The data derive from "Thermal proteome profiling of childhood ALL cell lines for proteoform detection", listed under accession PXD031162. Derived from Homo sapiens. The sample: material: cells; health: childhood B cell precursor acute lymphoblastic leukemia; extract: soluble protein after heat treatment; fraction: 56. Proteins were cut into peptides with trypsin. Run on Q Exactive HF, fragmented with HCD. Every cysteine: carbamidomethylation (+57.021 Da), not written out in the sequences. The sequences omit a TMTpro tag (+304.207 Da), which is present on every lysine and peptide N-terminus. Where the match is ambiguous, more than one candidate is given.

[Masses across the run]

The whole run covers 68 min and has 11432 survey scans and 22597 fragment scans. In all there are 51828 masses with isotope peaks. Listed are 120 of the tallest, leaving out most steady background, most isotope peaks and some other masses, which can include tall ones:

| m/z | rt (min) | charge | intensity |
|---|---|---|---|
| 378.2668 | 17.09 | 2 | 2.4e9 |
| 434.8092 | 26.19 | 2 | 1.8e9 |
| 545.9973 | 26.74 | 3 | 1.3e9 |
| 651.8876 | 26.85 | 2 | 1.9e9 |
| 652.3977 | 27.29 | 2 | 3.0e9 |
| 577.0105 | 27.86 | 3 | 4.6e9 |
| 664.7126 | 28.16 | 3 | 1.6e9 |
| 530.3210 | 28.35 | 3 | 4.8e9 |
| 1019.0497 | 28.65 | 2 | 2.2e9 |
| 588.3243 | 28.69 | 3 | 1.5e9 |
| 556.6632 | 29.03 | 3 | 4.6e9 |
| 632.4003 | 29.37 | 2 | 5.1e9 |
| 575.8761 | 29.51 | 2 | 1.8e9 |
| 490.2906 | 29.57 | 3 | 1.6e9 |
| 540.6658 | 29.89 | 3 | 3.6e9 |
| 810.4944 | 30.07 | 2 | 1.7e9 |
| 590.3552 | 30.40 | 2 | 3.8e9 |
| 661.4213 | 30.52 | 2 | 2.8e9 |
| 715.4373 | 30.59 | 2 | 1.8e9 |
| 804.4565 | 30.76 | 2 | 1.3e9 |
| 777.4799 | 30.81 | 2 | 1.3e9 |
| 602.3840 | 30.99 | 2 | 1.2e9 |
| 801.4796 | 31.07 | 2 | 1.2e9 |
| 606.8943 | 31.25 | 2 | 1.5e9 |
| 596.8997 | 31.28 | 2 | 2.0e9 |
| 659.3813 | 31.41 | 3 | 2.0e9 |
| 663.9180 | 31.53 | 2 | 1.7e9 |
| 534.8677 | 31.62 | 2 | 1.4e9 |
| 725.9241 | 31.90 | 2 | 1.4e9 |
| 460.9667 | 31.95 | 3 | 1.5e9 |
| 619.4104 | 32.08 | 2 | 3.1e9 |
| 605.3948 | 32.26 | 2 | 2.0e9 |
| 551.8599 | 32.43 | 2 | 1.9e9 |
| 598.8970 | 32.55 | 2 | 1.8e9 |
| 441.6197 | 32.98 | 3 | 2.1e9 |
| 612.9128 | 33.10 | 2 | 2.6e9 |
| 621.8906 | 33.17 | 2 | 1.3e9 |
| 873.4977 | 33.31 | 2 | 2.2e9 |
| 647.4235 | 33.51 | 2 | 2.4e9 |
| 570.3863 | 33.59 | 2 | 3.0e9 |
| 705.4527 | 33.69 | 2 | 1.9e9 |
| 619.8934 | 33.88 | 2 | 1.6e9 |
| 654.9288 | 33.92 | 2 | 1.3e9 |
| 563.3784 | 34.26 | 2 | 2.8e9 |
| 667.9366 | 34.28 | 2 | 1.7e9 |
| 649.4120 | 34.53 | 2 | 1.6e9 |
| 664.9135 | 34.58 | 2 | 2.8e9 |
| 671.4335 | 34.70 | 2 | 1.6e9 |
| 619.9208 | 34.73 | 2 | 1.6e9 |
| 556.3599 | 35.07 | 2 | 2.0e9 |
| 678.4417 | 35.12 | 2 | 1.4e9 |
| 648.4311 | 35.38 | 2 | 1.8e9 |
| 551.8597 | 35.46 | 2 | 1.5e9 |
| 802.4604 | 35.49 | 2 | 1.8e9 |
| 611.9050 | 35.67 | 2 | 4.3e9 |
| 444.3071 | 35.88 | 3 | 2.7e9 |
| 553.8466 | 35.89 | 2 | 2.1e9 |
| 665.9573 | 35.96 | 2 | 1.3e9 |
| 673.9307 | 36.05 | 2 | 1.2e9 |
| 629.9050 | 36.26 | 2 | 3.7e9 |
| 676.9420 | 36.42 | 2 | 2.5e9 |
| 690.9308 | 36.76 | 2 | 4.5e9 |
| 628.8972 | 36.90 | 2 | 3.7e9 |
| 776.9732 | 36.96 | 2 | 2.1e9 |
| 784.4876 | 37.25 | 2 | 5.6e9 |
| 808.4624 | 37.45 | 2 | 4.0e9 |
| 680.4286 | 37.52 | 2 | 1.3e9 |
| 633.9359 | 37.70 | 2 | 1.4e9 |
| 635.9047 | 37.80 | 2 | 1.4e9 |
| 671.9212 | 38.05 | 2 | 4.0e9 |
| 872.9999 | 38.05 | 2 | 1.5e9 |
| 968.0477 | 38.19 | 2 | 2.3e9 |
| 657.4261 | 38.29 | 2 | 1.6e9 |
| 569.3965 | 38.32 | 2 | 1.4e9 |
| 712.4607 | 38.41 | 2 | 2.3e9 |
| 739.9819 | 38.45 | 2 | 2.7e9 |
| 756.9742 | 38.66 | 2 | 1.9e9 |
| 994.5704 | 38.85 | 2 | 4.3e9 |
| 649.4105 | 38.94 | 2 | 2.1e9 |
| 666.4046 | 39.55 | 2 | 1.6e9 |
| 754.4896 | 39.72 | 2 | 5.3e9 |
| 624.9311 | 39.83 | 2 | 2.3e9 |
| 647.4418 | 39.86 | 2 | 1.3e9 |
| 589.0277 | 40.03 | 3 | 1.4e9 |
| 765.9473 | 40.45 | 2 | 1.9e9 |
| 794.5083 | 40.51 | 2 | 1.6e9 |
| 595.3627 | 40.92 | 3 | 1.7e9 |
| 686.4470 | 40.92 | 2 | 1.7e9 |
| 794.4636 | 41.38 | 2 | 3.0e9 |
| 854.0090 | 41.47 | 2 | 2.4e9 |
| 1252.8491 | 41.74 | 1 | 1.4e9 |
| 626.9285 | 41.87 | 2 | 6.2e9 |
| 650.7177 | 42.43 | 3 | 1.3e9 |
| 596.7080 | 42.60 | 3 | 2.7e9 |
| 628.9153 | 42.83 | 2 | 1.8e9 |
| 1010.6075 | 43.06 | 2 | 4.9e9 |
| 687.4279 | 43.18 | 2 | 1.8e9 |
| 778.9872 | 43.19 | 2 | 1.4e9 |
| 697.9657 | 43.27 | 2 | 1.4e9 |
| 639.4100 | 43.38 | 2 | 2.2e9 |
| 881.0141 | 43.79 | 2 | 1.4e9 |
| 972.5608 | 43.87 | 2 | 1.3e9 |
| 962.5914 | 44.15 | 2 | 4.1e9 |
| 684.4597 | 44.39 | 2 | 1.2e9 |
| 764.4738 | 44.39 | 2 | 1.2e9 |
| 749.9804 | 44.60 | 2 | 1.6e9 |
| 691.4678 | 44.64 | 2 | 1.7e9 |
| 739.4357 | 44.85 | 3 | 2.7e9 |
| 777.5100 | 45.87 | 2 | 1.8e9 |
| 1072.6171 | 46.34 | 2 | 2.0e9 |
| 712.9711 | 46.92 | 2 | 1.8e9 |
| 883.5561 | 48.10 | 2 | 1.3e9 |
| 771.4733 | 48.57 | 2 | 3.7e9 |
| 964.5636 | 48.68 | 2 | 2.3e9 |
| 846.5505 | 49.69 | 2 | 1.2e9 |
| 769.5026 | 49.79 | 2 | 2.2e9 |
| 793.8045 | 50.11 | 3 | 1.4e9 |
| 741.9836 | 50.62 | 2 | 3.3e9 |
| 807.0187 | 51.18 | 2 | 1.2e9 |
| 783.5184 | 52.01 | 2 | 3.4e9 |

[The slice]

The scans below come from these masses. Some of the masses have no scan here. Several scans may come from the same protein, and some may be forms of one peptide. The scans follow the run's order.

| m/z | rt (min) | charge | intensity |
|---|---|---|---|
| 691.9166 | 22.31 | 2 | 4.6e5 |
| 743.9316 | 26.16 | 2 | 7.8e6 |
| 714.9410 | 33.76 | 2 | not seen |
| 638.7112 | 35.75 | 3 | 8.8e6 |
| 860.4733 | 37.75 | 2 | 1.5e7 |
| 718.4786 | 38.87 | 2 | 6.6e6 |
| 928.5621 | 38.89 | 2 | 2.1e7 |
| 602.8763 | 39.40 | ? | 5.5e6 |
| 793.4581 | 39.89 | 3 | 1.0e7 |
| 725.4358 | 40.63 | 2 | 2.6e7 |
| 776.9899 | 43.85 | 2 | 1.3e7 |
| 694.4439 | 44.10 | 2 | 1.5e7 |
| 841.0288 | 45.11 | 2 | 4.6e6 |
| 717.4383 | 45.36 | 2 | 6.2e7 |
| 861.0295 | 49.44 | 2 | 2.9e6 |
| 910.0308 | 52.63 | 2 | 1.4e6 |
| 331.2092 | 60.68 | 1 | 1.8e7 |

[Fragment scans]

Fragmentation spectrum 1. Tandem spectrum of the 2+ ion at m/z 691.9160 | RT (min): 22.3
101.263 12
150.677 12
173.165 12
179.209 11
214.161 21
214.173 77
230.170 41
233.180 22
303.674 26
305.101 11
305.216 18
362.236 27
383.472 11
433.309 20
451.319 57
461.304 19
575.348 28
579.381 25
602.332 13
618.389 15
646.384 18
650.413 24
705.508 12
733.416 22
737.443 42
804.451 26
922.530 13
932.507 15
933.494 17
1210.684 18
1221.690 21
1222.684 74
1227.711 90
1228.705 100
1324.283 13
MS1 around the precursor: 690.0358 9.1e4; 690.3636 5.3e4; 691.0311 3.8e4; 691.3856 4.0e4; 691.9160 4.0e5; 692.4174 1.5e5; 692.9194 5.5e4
Interpreted peaks: 305.216 [tag ion], 362.236 [b1], 433.309 [a2], 451.319 [y1], 461.304 [b2], 575.348 [b3], 579.381 [y2], 618.389 [a4], 646.384 [b4], 650.413 [y3], 733.416 [b5], 737.443 [y4], 804.451 [b6], 922.530 [y6], 932.507 [b7]
Assignment: GVNASAQK
Chance of being right: 99%
Source protein: Spectrin beta chain, non-erythrocytic 1 (SPTBN1, Q01082)

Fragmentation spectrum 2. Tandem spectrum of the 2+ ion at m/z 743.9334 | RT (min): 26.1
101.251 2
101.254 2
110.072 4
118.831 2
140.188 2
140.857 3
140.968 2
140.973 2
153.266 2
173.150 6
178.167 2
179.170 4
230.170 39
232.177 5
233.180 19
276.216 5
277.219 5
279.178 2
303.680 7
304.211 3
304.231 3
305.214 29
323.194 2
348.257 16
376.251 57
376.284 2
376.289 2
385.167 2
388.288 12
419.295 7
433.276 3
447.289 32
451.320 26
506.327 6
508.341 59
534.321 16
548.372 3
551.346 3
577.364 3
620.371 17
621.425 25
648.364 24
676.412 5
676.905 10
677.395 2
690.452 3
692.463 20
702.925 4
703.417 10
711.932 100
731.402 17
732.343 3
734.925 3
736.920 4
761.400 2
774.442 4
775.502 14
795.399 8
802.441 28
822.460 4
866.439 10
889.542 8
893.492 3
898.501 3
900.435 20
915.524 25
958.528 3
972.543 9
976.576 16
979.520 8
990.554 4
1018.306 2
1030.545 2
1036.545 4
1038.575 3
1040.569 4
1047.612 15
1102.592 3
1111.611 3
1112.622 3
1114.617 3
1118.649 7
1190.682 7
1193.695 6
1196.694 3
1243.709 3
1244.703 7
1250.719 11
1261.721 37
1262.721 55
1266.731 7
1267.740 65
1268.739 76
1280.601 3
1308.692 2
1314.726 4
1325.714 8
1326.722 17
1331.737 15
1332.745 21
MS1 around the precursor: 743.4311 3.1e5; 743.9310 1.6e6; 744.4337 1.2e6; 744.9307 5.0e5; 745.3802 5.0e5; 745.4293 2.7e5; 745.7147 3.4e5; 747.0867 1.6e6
Interpreted peaks: 305.214 [tag ion], 348.257 [a1], 376.251 [b1], 419.295 [a2], 447.289 [b2], 451.320 [y1], 506.327 [a3], 508.341 [y2], 534.321 [b3], 620.371 [a4], 621.425 [y3], 648.364 [b4], 692.463 [y4], 711.932 [parent-CH4SO^2+], 731.402 [b5-CH4SO], 734.925 [parent-H2O^2+], 775.502 [y5-CH4SO], 795.399 [b5], 802.441 [b6-CH4SO], 866.439 [b6], 889.542 [y6-CH4SO], 915.524 [b7-CH4SO], 972.543 [b8-CH4SO], 976.576 [y7-CH4SO], 979.520 [b7], 1036.545 [b8], 1040.569 [y7], 1047.612 [y8-CH4SO], 1111.611 [y8], 1112.622 [y8 isotope]
Assignment: AASNM(ox)ALGK
Chance of being right: 99%
Source protein: Serine/threonine-protein phosphatase 5 (PPP5C, P53041)

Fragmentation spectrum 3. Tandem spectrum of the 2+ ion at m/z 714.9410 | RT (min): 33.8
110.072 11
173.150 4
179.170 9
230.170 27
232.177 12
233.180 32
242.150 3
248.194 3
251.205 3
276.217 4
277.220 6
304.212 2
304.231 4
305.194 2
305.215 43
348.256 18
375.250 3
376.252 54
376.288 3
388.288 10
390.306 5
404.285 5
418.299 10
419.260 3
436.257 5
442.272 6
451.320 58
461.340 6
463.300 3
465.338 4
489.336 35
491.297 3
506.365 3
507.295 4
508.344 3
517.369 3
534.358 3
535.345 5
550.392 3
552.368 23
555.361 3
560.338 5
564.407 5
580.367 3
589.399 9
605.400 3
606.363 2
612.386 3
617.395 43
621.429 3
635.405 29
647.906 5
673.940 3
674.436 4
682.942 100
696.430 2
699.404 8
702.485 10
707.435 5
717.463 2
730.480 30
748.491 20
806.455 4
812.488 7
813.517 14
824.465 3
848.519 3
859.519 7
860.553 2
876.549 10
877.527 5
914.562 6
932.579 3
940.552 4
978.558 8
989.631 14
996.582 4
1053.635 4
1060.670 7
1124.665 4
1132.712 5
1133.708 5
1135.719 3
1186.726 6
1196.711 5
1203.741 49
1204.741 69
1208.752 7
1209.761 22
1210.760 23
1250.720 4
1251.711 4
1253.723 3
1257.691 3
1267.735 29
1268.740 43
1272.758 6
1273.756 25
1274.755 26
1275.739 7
Interpreted peaks: 305.215 [tag ion], 348.256 [a1], 376.252 [b1], 451.320 [y1], 461.340 [a2], 489.336 [b2], 534.358 [y2-H2O], 535.345 [y2-NH3], 552.368 [y2], 589.399 [a3], 617.395 [b3], 635.405 [y3-CH4SO], 682.942 [parent-CH4SO^2+], 699.404 [y3], 702.485 [a4], 730.480 [b4], 748.491 [y4-CH4SO], 812.488 [y4], 813.517 [b5-CH4SO], 876.549 [y5-CH4SO], 914.562 [b6-CH4SO], 940.552 [y5], 978.558 [b6], 989.631 [y6-CH4SO], 1053.635 [y6]
Assignment: ALQLM(ox)TK
Chance of being right: 99%
Source protein: Probable tRNA(His) guanylyltransferase (THG1L, Q9NWX6)

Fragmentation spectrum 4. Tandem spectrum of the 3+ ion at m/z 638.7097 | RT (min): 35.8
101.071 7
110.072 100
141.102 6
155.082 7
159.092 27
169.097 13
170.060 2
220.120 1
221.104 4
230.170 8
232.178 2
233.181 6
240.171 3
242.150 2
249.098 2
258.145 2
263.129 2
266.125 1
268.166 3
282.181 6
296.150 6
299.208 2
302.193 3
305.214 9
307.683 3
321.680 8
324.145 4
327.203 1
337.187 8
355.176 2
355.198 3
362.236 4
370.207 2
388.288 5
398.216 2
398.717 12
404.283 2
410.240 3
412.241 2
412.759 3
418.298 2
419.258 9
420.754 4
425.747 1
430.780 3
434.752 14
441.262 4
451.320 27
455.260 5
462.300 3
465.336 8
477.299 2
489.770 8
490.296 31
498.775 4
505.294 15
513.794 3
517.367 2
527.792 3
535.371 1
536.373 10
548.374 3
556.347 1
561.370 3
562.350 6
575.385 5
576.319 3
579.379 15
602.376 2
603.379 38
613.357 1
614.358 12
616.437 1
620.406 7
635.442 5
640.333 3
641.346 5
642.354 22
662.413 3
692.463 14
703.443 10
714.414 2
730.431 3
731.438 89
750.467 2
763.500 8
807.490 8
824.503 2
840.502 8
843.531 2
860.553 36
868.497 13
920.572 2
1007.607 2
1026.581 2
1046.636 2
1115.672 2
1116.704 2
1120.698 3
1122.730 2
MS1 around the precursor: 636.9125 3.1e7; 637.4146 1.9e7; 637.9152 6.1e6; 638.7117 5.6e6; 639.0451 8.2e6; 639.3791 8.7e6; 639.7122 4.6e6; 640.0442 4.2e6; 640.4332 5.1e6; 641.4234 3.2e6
Interpreted peaks: 101.071 [immonium Q], 110.072 [immonium H], 141.102 [int. PA-CO], 159.092 [immonium W], 169.097 [int. PA], 242.150 [int. LQ], 266.125 [int. QH], 282.181 [int. PAL], 296.150 [int. HW-CO], 305.214 [tag ion], 324.145 [int. HW], 355.176 [int. WPA], 410.240 [int. PALQ], 419.258 [b1], 425.747 [b5-H2O^2+], 430.780 [y5^2+], 434.752 [b5^2+], 451.320 [y1], 462.300 [a2], 490.296 [b2], 527.792 [b6^2+], 561.370 [y2-H2O], 562.350 [y2-NH3], 575.385 [a3], 576.319 [b7^2+], 579.379 [y2], 603.379 [b3], 692.463 [y3], 703.443 [a4], 714.414 [b4-NH3], 731.438 [b4], 763.500 [y4], 840.502 [a5], 843.531 [y5-NH3], 860.553 [y5], 868.497 [b5], 1046.636 [y6]
Assignment: NALQHWPALQK
Chance of being right: 99%
Source protein: Bifunctional peptidase and (3S)-lysyl hydroxylase JMJD7 (JMJD7, P0C870) (or a close relative)

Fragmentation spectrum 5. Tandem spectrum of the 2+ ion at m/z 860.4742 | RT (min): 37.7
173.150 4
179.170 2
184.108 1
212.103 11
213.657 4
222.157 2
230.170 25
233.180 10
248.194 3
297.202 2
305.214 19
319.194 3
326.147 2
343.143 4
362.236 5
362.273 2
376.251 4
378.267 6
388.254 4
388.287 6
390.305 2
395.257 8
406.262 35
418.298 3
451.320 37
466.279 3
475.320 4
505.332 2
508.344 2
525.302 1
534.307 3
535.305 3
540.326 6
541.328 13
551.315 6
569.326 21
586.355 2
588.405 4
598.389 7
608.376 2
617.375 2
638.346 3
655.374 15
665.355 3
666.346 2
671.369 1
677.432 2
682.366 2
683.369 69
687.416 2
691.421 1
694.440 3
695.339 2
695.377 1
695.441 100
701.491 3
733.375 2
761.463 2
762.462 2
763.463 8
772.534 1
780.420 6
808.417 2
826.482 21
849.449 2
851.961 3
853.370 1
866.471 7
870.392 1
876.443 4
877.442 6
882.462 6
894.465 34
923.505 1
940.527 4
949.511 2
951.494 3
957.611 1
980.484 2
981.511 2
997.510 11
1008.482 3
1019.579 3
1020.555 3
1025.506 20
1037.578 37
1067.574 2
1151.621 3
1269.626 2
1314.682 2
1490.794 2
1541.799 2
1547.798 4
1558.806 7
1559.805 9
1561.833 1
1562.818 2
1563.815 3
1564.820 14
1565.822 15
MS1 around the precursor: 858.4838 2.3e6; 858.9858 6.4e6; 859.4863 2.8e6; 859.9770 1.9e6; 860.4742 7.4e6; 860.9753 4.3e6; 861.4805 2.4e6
Interpreted peaks: none
Assignment: unassigned

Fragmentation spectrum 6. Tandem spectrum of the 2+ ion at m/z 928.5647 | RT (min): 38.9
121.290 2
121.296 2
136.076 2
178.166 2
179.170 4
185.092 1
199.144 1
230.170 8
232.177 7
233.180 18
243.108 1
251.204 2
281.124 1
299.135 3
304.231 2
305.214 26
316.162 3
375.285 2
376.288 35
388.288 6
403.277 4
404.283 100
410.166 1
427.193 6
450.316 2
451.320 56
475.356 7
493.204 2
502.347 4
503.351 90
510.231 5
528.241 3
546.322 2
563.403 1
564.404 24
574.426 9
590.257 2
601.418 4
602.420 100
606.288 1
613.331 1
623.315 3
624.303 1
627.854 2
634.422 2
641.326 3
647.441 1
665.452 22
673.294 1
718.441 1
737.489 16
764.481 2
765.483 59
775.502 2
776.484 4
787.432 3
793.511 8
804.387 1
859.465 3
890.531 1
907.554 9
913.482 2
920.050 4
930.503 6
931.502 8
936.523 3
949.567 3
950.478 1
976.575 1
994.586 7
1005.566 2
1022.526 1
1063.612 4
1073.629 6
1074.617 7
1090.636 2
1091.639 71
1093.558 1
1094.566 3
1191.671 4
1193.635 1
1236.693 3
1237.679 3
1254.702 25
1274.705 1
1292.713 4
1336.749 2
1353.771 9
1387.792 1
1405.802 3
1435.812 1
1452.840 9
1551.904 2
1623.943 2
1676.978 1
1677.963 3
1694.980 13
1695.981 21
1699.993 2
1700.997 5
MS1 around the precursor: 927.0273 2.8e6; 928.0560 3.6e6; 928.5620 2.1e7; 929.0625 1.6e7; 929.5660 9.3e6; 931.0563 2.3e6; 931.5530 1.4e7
Interpreted peaks: 136.076 [immonium Y], 185.092 [int. PS], 199.144 [int. VV], 243.108 [int. NQ], 281.124 [int. PSN-H2O], 299.135 [int. PSN], 305.214 [tag ion], 376.288 [a1], 404.283 [b1], 427.193 [int. PSNQ], 451.320 [y1], 475.356 [a2], 503.351 [b2], 528.241 [int. PSNQT], 546.322 [y7^2+], 564.404 [y2], 574.426 [a3], 602.420 [b3], 627.854 [y8^2+], 641.326 [int. PSNQTL], 647.441 [y3-H2O], 665.452 [y3], 737.489 [a4], 765.483 [b4], 775.502 [y4-H2O], 776.484 [y4-NH3], 793.511 [y4], 890.531 [y5-NH3], 907.554 [y5], 920.050 [parent-NH3^2+], 949.567 [b6], 976.575 [y6-H2O], 994.586 [y6], 1063.612 [b7], 1073.629 [y7-H2O], 1074.617 [y7-NH3], 1091.639 [y7], 1191.671 [b8], 1236.693 [y8-H2O], 1237.679 [y8-NH3], 1254.702 [y8], 1274.705 [b9-H2O], 1292.713 [b9], 1336.749 [y9-NH3], 1353.771 [y9], 1387.792 [b10-H2O], 1405.802 [b10], 1435.812 [y10-NH3], 1452.840 [y10]
Assignment: VVVYPSNQTLK
Chance of being right: 99%
Source protein: Probable tRNA(His) guanylyltransferase (THG1L, Q9NWX6)

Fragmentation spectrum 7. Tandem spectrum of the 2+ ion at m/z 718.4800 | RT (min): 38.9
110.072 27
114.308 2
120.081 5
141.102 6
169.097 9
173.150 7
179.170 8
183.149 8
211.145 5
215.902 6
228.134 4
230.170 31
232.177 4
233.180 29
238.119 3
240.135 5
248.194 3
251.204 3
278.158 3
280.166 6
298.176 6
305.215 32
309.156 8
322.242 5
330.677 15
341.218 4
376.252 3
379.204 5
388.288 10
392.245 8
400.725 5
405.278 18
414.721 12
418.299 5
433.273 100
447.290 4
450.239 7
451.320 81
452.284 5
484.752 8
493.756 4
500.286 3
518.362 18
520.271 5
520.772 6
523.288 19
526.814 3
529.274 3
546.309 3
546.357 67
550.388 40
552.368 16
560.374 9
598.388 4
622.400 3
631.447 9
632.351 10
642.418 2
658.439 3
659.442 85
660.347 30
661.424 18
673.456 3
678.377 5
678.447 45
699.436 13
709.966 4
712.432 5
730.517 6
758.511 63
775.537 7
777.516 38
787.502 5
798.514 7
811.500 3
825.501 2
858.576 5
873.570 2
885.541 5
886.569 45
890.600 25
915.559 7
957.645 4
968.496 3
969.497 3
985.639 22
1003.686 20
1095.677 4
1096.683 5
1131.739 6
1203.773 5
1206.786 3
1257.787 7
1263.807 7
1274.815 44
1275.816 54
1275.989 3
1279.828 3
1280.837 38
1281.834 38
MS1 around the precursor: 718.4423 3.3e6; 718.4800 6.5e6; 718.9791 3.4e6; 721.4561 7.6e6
Interpreted peaks: 228.134 [int. VQ], 305.215 [tag ion], 341.218 [int. LVQ], 405.278 [a1], 433.273 [b1], 451.320 [y1], 518.362 [a2], 546.357 [b2], 550.388 [y2], 631.447 [a3], 642.418 [b3-NH3], 659.442 [b3], 661.424 [y3-NH3], 678.447 [y3], 709.966 [parent-NH3^2+], 730.517 [a4], 758.511 [b4], 777.516 [y4], 858.576 [a5], 873.570 [y5-NH3], 886.569 [b5], 890.600 [y5], 957.645 [a6], 985.639 [b6], 1003.686 [y6]
Assignment: QILVQVK
Chance of being right: 95%
Source protein: Serine/threonine-protein phosphatase 5 (PPP5C, P53041) (or a close relative)

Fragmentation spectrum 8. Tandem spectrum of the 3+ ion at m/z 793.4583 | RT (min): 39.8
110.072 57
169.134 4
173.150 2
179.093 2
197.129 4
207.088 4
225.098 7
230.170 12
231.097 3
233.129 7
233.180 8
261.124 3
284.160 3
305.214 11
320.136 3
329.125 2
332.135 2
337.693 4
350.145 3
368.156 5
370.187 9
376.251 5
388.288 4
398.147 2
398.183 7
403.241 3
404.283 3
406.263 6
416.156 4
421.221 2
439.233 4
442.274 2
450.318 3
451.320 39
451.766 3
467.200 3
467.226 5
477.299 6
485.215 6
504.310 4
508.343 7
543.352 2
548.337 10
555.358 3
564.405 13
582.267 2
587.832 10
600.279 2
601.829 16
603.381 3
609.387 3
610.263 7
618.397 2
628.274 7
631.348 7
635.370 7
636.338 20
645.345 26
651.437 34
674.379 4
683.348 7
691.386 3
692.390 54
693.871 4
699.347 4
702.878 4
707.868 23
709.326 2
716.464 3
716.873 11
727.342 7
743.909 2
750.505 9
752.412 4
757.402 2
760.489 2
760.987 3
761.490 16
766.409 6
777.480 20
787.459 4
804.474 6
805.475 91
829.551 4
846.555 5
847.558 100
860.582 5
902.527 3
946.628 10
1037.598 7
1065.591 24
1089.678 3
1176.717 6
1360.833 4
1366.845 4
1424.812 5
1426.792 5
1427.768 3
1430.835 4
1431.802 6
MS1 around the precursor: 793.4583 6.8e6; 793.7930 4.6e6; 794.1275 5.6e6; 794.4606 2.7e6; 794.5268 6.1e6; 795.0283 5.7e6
Interpreted peaks: 110.072 [immonium H], 169.134 [int. VP-CO], 197.129 [int. VP], 207.088 [int. HS-H2O], 225.098 [int. HS], 231.097 [int. SE(me)], 233.129 [int. PY-CO], 261.124 [int. PY], 284.160 [int. PVS], 305.214 [tag ion], 350.145 [int. HSE(me)-H2O], 368.156 [int. HSE(me)], 398.183 [int. PYH], 406.263 [b1], 451.320 [y1], 467.226 [int. HSE(me)V], 477.299 [b2], 485.215 [int. PYHS], 548.337 [b3], 564.405 [y2], 601.829 [b9^2+], 628.274 [int. PYHSE(me)], 635.370 [b4], 636.338 [b10-H2O^2+], 645.345 [b10^2+], 651.437 [y3], 674.379 [b5-H2O], 692.390 [b5], 707.868 [b11-H2O^2+], 716.873 [b11^2+], 727.342 [int. PYHSE(me)V], 750.505 [y4], 757.402 [b12-H2O^2+], 766.409 [b12^2+], 777.480 [a6], 805.475 [b6], 829.551 [y5-H2O], 847.558 [y5], 902.527 [b7], 946.628 [y6], 1037.598 [a8], 1065.591 [b8], 1089.678 [y7], 1176.717 [y8]
Assignment: TAASGIPYHSE(me)VPVSLK
Chance of being right: 90%
Source protein: Spectrin beta chain, non-erythrocytic 1 (SPTBN1, Q01082)

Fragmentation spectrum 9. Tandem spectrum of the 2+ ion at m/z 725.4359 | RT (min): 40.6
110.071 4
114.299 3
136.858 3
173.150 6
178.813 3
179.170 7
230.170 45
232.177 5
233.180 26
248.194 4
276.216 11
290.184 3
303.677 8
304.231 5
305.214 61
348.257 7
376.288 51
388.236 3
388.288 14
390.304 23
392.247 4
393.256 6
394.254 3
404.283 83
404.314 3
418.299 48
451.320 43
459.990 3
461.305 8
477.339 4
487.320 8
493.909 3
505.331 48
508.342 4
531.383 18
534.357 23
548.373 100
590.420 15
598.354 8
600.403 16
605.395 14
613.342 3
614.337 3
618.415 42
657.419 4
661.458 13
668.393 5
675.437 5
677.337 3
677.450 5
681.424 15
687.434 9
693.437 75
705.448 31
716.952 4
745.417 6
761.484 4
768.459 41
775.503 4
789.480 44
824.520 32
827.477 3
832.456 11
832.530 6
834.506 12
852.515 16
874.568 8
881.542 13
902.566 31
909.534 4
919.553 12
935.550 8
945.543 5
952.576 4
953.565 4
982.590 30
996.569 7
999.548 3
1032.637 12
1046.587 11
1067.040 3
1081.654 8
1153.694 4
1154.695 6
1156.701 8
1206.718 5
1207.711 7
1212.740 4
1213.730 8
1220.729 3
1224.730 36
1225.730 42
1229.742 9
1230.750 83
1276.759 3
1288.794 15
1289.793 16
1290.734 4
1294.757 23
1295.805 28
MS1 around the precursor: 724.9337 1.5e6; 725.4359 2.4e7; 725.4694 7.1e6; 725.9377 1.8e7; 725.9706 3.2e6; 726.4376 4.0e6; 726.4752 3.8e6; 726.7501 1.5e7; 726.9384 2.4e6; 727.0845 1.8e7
Interpreted peaks: 305.214 [tag ion], 376.288 [a1], 404.283 [b1], 451.320 [y1], 477.339 [a2], 487.320 [b2-H2O], 505.331 [b2], 534.357 [y2-CH4SO], 590.420 [a3], 598.354 [y2], 600.403 [b3-H2O], 618.415 [b3], 677.450 [a4], 681.424 [y3-CH4SO], 687.434 [b4-H2O], 693.437 [parent-CH4SO^2+], 705.448 [b4], 745.417 [y3], 768.459 [y4-CH4SO], 824.520 [a5], 832.456 [y4], 834.506 [b5-H2O], 852.515 [b5], 881.542 [y5-CH4SO], 935.550 [b6-CH4SO], 945.543 [y5], 982.590 [y6-CH4SO], 999.548 [b6], 1046.587 [y6]
Assignment: VTISFM(ox)K
Chance of being right: 99%
Source protein: Serine/threonine-protein phosphatase 5 (PPP5C, P53041)
Likely co-fragmented peptide: ILSGNLPK, charge 2, m/z 725.47; its peaks: 531.383 [b2], 548.373 [y2], 661.458 [y3], 675.437 [b4], 775.503 [y4], 789.480 [b5], 902.566 [b6], 919.553 [y6], 1032.637 [y7]

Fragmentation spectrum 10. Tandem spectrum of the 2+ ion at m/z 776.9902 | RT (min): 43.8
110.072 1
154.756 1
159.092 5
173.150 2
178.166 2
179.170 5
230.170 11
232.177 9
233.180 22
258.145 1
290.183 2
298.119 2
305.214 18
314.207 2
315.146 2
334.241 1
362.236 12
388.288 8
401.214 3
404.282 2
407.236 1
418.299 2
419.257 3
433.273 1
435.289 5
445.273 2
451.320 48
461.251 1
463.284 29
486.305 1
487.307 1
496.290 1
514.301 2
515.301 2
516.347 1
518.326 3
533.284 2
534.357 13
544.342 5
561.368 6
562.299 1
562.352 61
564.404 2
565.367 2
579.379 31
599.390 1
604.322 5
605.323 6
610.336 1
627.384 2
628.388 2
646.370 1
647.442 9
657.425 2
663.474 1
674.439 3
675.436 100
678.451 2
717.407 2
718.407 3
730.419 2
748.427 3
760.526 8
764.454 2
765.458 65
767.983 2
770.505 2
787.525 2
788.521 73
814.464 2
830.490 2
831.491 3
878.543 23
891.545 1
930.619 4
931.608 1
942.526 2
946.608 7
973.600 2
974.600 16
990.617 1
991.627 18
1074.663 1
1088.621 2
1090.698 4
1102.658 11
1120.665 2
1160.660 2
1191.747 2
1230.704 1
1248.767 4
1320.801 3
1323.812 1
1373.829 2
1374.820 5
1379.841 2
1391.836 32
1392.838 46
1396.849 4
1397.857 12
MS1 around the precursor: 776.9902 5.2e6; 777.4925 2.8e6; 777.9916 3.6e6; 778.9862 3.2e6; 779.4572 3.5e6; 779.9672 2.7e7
Interpreted peaks: 159.092 [immonium W], 305.214 [tag ion], 314.207 [int. TVL], 315.146 [int. WQ], 334.241 [a1], 362.236 [b1], 435.289 [a2], 445.273 [b2-H2O], 451.320 [y1], 463.284 [b2], 534.357 [a3], 544.342 [b3-H2O], 561.368 [y2-H2O], 562.352 [b3], 579.379 [y2], 647.442 [a4], 657.425 [b4-H2O], 675.436 [b4], 748.427 [y3-NH3], 760.526 [a5], 765.458 [y3], 767.983 [parent-H2O^2+], 770.505 [b5-H2O], 788.521 [b5], 878.543 [y4], 946.608 [a6], 974.600 [b6], 991.627 [y5], 1074.663 [a7], 1090.698 [y6], 1102.658 [b7], 1191.747 [y7]
Assignment: GTVLIWQK
Chance of being right: 99%
Source protein: Probable tRNA(His) guanylyltransferase (THG1L, Q9NWX6)

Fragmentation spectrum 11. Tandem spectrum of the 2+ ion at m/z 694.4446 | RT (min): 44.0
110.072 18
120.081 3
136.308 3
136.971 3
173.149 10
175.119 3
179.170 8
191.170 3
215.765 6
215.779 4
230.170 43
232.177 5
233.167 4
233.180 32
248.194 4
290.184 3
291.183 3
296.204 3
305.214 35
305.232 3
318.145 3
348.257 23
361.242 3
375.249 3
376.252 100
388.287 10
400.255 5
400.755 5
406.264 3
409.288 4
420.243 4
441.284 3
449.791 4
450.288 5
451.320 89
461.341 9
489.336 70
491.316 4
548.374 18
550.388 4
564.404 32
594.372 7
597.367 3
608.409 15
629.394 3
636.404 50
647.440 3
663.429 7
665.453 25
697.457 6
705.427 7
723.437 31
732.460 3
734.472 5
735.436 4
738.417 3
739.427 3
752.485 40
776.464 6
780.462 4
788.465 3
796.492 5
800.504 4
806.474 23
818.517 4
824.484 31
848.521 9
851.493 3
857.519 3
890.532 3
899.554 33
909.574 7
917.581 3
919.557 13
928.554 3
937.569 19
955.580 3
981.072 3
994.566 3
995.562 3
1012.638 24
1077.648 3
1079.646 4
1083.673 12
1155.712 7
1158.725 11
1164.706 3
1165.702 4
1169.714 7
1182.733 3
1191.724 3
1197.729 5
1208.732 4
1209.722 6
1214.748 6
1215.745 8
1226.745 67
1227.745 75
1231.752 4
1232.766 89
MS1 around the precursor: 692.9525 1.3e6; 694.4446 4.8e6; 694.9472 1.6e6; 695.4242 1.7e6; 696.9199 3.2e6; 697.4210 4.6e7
Interpreted peaks: 120.081 [immonium F], 305.214 [tag ion], 348.257 [a1], 376.252 [b1], 451.320 [y1], 461.341 [a2], 489.336 [b2], 564.404 [y2], 608.409 [a3], 636.404 [b3], 647.440 [y3-H2O], 665.453 [y3], 705.427 [b4-H2O], 723.437 [b4], 734.472 [y4-H2O], 752.485 [y4], 796.492 [a5], 806.474 [b5-H2O], 824.484 [b5], 899.554 [y5], 909.574 [a6], 919.557 [b6-H2O], 937.569 [b6], 1012.638 [y6]
Assignment: ALFSTLK
Chance of being right: 99%
Source protein: Tumor necrosis factor alpha-induced protein 3 (TNFAIP3, P21580)

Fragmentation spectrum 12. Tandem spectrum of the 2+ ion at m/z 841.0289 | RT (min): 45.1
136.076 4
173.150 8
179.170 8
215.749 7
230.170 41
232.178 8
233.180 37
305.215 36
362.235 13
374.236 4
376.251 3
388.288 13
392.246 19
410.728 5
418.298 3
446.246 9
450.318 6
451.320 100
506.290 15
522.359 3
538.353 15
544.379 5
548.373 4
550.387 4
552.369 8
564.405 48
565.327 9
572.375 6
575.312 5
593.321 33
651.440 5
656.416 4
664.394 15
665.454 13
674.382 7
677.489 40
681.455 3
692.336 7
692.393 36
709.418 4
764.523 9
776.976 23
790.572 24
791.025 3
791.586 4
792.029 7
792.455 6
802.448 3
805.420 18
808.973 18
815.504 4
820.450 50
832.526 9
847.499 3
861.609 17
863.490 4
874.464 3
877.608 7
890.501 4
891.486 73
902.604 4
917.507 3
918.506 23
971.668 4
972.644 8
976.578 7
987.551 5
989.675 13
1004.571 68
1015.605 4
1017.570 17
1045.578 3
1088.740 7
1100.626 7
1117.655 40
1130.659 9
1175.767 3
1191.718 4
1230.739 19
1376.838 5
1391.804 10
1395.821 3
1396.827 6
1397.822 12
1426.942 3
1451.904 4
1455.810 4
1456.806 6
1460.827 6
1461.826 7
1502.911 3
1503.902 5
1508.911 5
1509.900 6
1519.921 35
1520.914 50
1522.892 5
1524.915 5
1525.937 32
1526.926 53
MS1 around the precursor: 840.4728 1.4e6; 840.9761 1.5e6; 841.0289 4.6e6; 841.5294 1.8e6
Interpreted peaks: 305.215 [tag ion], 392.246 [b1], 451.320 [y1], 506.290 [b2], 564.405 [y2], 565.327 [a3], 575.312 [b3-H2O], 593.321 [b3], 664.394 [a4], 674.382 [b4-H2O], 677.489 [y3], 692.393 [b4], 790.572 [y4], 792.455 [a5], 820.450 [b5], 861.609 [y5], 863.490 [a6], 874.464 [b6-NH3], 891.486 [b6], 972.644 [y6-NH3], 976.578 [a7], 987.551 [b7-NH3], 989.675 [y6], 1004.571 [b7], 1088.740 [y7], 1100.626 [b8-NH3], 1117.655 [b8], 1175.767 [y8], 1230.739 [b9]
Assignment: SNSVQALLLK
Chance of being right: 99%
Source protein: Anaphase-promoting complex subunit 7 (ANAPC7, Q9UJX3)

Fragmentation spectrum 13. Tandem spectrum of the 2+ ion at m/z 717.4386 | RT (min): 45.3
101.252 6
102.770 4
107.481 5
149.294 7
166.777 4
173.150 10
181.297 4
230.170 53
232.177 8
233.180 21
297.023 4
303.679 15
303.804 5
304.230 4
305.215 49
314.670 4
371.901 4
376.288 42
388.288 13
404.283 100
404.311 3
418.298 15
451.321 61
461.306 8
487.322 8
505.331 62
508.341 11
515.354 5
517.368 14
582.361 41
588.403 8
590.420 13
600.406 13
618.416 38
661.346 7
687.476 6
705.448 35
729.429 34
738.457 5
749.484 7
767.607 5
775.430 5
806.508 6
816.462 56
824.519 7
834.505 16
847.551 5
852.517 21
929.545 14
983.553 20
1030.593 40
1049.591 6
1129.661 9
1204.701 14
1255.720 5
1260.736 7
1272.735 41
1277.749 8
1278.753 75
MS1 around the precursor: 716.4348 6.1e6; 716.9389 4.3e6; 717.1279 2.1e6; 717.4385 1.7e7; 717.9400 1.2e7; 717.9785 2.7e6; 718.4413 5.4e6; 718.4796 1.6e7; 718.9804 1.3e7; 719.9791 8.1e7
Against scan 9, the neutral mass is about 15.99 Da lighter. Shared peaks include that scan's b1, b2, b3, b4, b5 and y1. Shifted by that mass: scan 9's b6 to 983.553, y2 to 582.361, y3 to 729.429, y4 to 816.462, y5 to 929.545.
Interpreted peaks: 305.215 [tag ion], 376.288 [a1], 404.283 [b1], 451.321 [y1], 487.322 [b2-H2O], 505.331 [b2], 582.361 [y2], 590.420 [a3], 600.406 [b3-H2O], 618.416 [b3], 705.448 [b4], 729.429 [y3], 816.462 [y4], 824.519 [a5], 834.505 [b5-H2O], 852.517 [b5], 929.545 [y5], 983.553 [b6], 1030.593 [y6]
Assignment: VTISFMK
Chance of being right: 99%
Source protein: Serine/threonine-protein phosphatase 5 (PPP5C, P53041)

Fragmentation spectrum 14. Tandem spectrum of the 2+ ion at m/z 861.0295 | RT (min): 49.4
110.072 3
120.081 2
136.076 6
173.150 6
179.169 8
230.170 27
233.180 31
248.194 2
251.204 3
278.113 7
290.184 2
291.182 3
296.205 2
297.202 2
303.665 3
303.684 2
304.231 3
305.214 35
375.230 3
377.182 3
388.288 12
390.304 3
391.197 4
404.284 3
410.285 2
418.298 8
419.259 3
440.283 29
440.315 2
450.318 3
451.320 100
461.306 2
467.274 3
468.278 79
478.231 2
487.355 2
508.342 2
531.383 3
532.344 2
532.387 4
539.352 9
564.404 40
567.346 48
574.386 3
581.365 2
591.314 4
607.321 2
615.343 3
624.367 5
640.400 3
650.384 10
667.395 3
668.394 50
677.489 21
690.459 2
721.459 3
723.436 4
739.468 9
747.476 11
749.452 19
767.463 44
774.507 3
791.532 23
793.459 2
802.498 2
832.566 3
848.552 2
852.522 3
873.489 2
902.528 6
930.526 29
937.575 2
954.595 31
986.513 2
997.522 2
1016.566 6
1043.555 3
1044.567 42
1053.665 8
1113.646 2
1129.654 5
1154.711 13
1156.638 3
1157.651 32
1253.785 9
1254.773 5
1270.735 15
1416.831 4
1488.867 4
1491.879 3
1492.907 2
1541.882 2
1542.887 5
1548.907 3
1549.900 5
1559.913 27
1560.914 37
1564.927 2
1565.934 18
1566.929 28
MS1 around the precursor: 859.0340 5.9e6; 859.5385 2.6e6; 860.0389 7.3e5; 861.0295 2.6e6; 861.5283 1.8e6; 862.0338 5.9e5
Interpreted peaks: 136.076 [immonium Y], 278.113 [int. YN], 305.214 [tag ion], 377.182 [int. VYN], 391.197 [int. YNL], 440.283 [a1], 451.320 [y1], 468.278 [b1], 478.231 [int. TVYN], 539.352 [a2], 564.404 [y2], 567.346 [b2], 640.400 [a3], 650.384 [b3-H2O], 668.394 [b3], 677.489 [y3], 739.468 [a4], 749.452 [b4-H2O], 767.463 [b4], 774.507 [y4-NH3], 791.532 [y4], 852.522 [parent-NH3^2+], 902.528 [a5], 930.526 [b5], 937.575 [y5-NH3], 954.595 [y5], 1044.567 [b6], 1053.665 [y6], 1129.654 [a7], 1154.711 [y7], 1157.651 [b7], 1253.785 [y8], 1270.735 [b8]
Assignment: YVTVYNLIK
Chance of being right: 99%
Source protein: Ubiquitin carboxyl-terminal hydrolase 8 (USP8, P40818)

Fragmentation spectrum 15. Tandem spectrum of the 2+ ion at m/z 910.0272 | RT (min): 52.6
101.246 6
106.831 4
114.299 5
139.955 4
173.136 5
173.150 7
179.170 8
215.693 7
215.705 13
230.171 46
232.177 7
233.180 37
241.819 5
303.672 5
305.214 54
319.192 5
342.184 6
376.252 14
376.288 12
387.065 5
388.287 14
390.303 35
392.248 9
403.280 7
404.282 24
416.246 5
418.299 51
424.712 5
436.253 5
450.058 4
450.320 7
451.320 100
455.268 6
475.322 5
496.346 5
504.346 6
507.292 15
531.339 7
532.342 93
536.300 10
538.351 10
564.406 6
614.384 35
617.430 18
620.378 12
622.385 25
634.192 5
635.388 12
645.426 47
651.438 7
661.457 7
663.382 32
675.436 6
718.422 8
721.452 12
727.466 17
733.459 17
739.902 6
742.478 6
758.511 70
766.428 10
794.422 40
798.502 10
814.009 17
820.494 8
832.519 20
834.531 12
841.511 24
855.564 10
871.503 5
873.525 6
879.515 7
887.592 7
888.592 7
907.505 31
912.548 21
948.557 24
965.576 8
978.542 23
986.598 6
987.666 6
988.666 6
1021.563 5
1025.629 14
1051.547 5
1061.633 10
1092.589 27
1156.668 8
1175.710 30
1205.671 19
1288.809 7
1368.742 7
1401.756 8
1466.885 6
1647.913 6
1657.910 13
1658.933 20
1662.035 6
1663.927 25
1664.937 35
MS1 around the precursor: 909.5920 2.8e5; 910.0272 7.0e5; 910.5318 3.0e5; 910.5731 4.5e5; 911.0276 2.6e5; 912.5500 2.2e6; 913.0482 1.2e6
Interpreted peaks: 305.214 [tag ion], 390.303 [a1], 418.299 [b1], 451.320 [y1], 504.346 [a2], 532.342 [b2], 614.384 [y2], 635.388 [a3], 663.382 [b3], 727.466 [y3], 766.428 [a4], 794.422 [b4], 841.511 [y4], 879.515 [a5], 907.505 [b5], 912.548 [y5], 978.542 [b6], 1025.629 [y6], 1092.589 [b7], 1156.668 [y7], 1205.671 [b8], 1368.742 [b9], 1401.756 [y9]
Assignment: INMMLANLYK
Chance of being right: 99%
Source protein: Anaphase-promoting complex subunit 7 (ANAPC7, Q9UJX3)

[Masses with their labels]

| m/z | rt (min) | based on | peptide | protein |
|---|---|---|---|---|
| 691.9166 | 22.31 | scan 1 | GVNASAQK | SPTBN1 |
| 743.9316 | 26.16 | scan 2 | AASNM(ox)ALGK | PPP5C |
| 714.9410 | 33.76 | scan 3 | ALQLM(ox)TK | THG1L |
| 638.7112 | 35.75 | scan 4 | NALQHWPALQK | JMJD7 (or a close relative) |
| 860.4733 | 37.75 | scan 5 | unknown | - |
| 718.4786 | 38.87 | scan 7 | QILVQVK | PPP5C (or a close relative) |
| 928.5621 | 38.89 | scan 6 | VVVYPSNQTLK | THG1L |
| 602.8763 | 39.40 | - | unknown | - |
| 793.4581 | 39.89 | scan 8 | TAASGIPYHSE(me)VPVSLK | SPTBN1 |
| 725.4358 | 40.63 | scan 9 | VTISFM(ox)K | PPP5C |
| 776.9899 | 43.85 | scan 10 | GTVLIWQK | THG1L |
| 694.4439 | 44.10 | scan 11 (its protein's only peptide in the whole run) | ALFSTLK | TNFAIP3 (rests on one peptide) |
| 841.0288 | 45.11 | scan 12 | SNSVQALLLK | ANAPC7 |
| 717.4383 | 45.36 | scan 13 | VTISFMK | PPP5C |
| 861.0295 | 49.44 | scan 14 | YVTVYNLIK | USP8 |
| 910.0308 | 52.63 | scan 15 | INMMLANLYK | ANAPC7 |
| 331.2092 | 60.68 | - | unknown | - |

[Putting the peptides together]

- Scans 1 and 8: 2 peptides of Spectrin beta chain, non-erythrocytic 1 (SPTBN1, Q01082). These scans cover residues 586-593 and 2242-2258 of its 2364 residues.
- Scans 2, 7, 9 and 13: 3 peptides of Serine/threonine-protein phosphatase 5 (PPP5C, P53041). These scans cover residues 103-111, 186-192 and 211-217 of its 499 residues. 1 of the peptides could also come from a close relative.
- Scans 3, 6 and 10: 3 peptides of Probable tRNA(His) guanylyltransferase (THG1L, Q9NWX6). These scans cover residues 79-85, 160-170 and 238-245 of its 298 residues.
- Scans 12 and 15: 2 peptides of Anaphase-promoting complex subunit 7 (ANAPC7, Q9UJX3). These scans cover residues 137-146 and 336-345 of its 565 residues.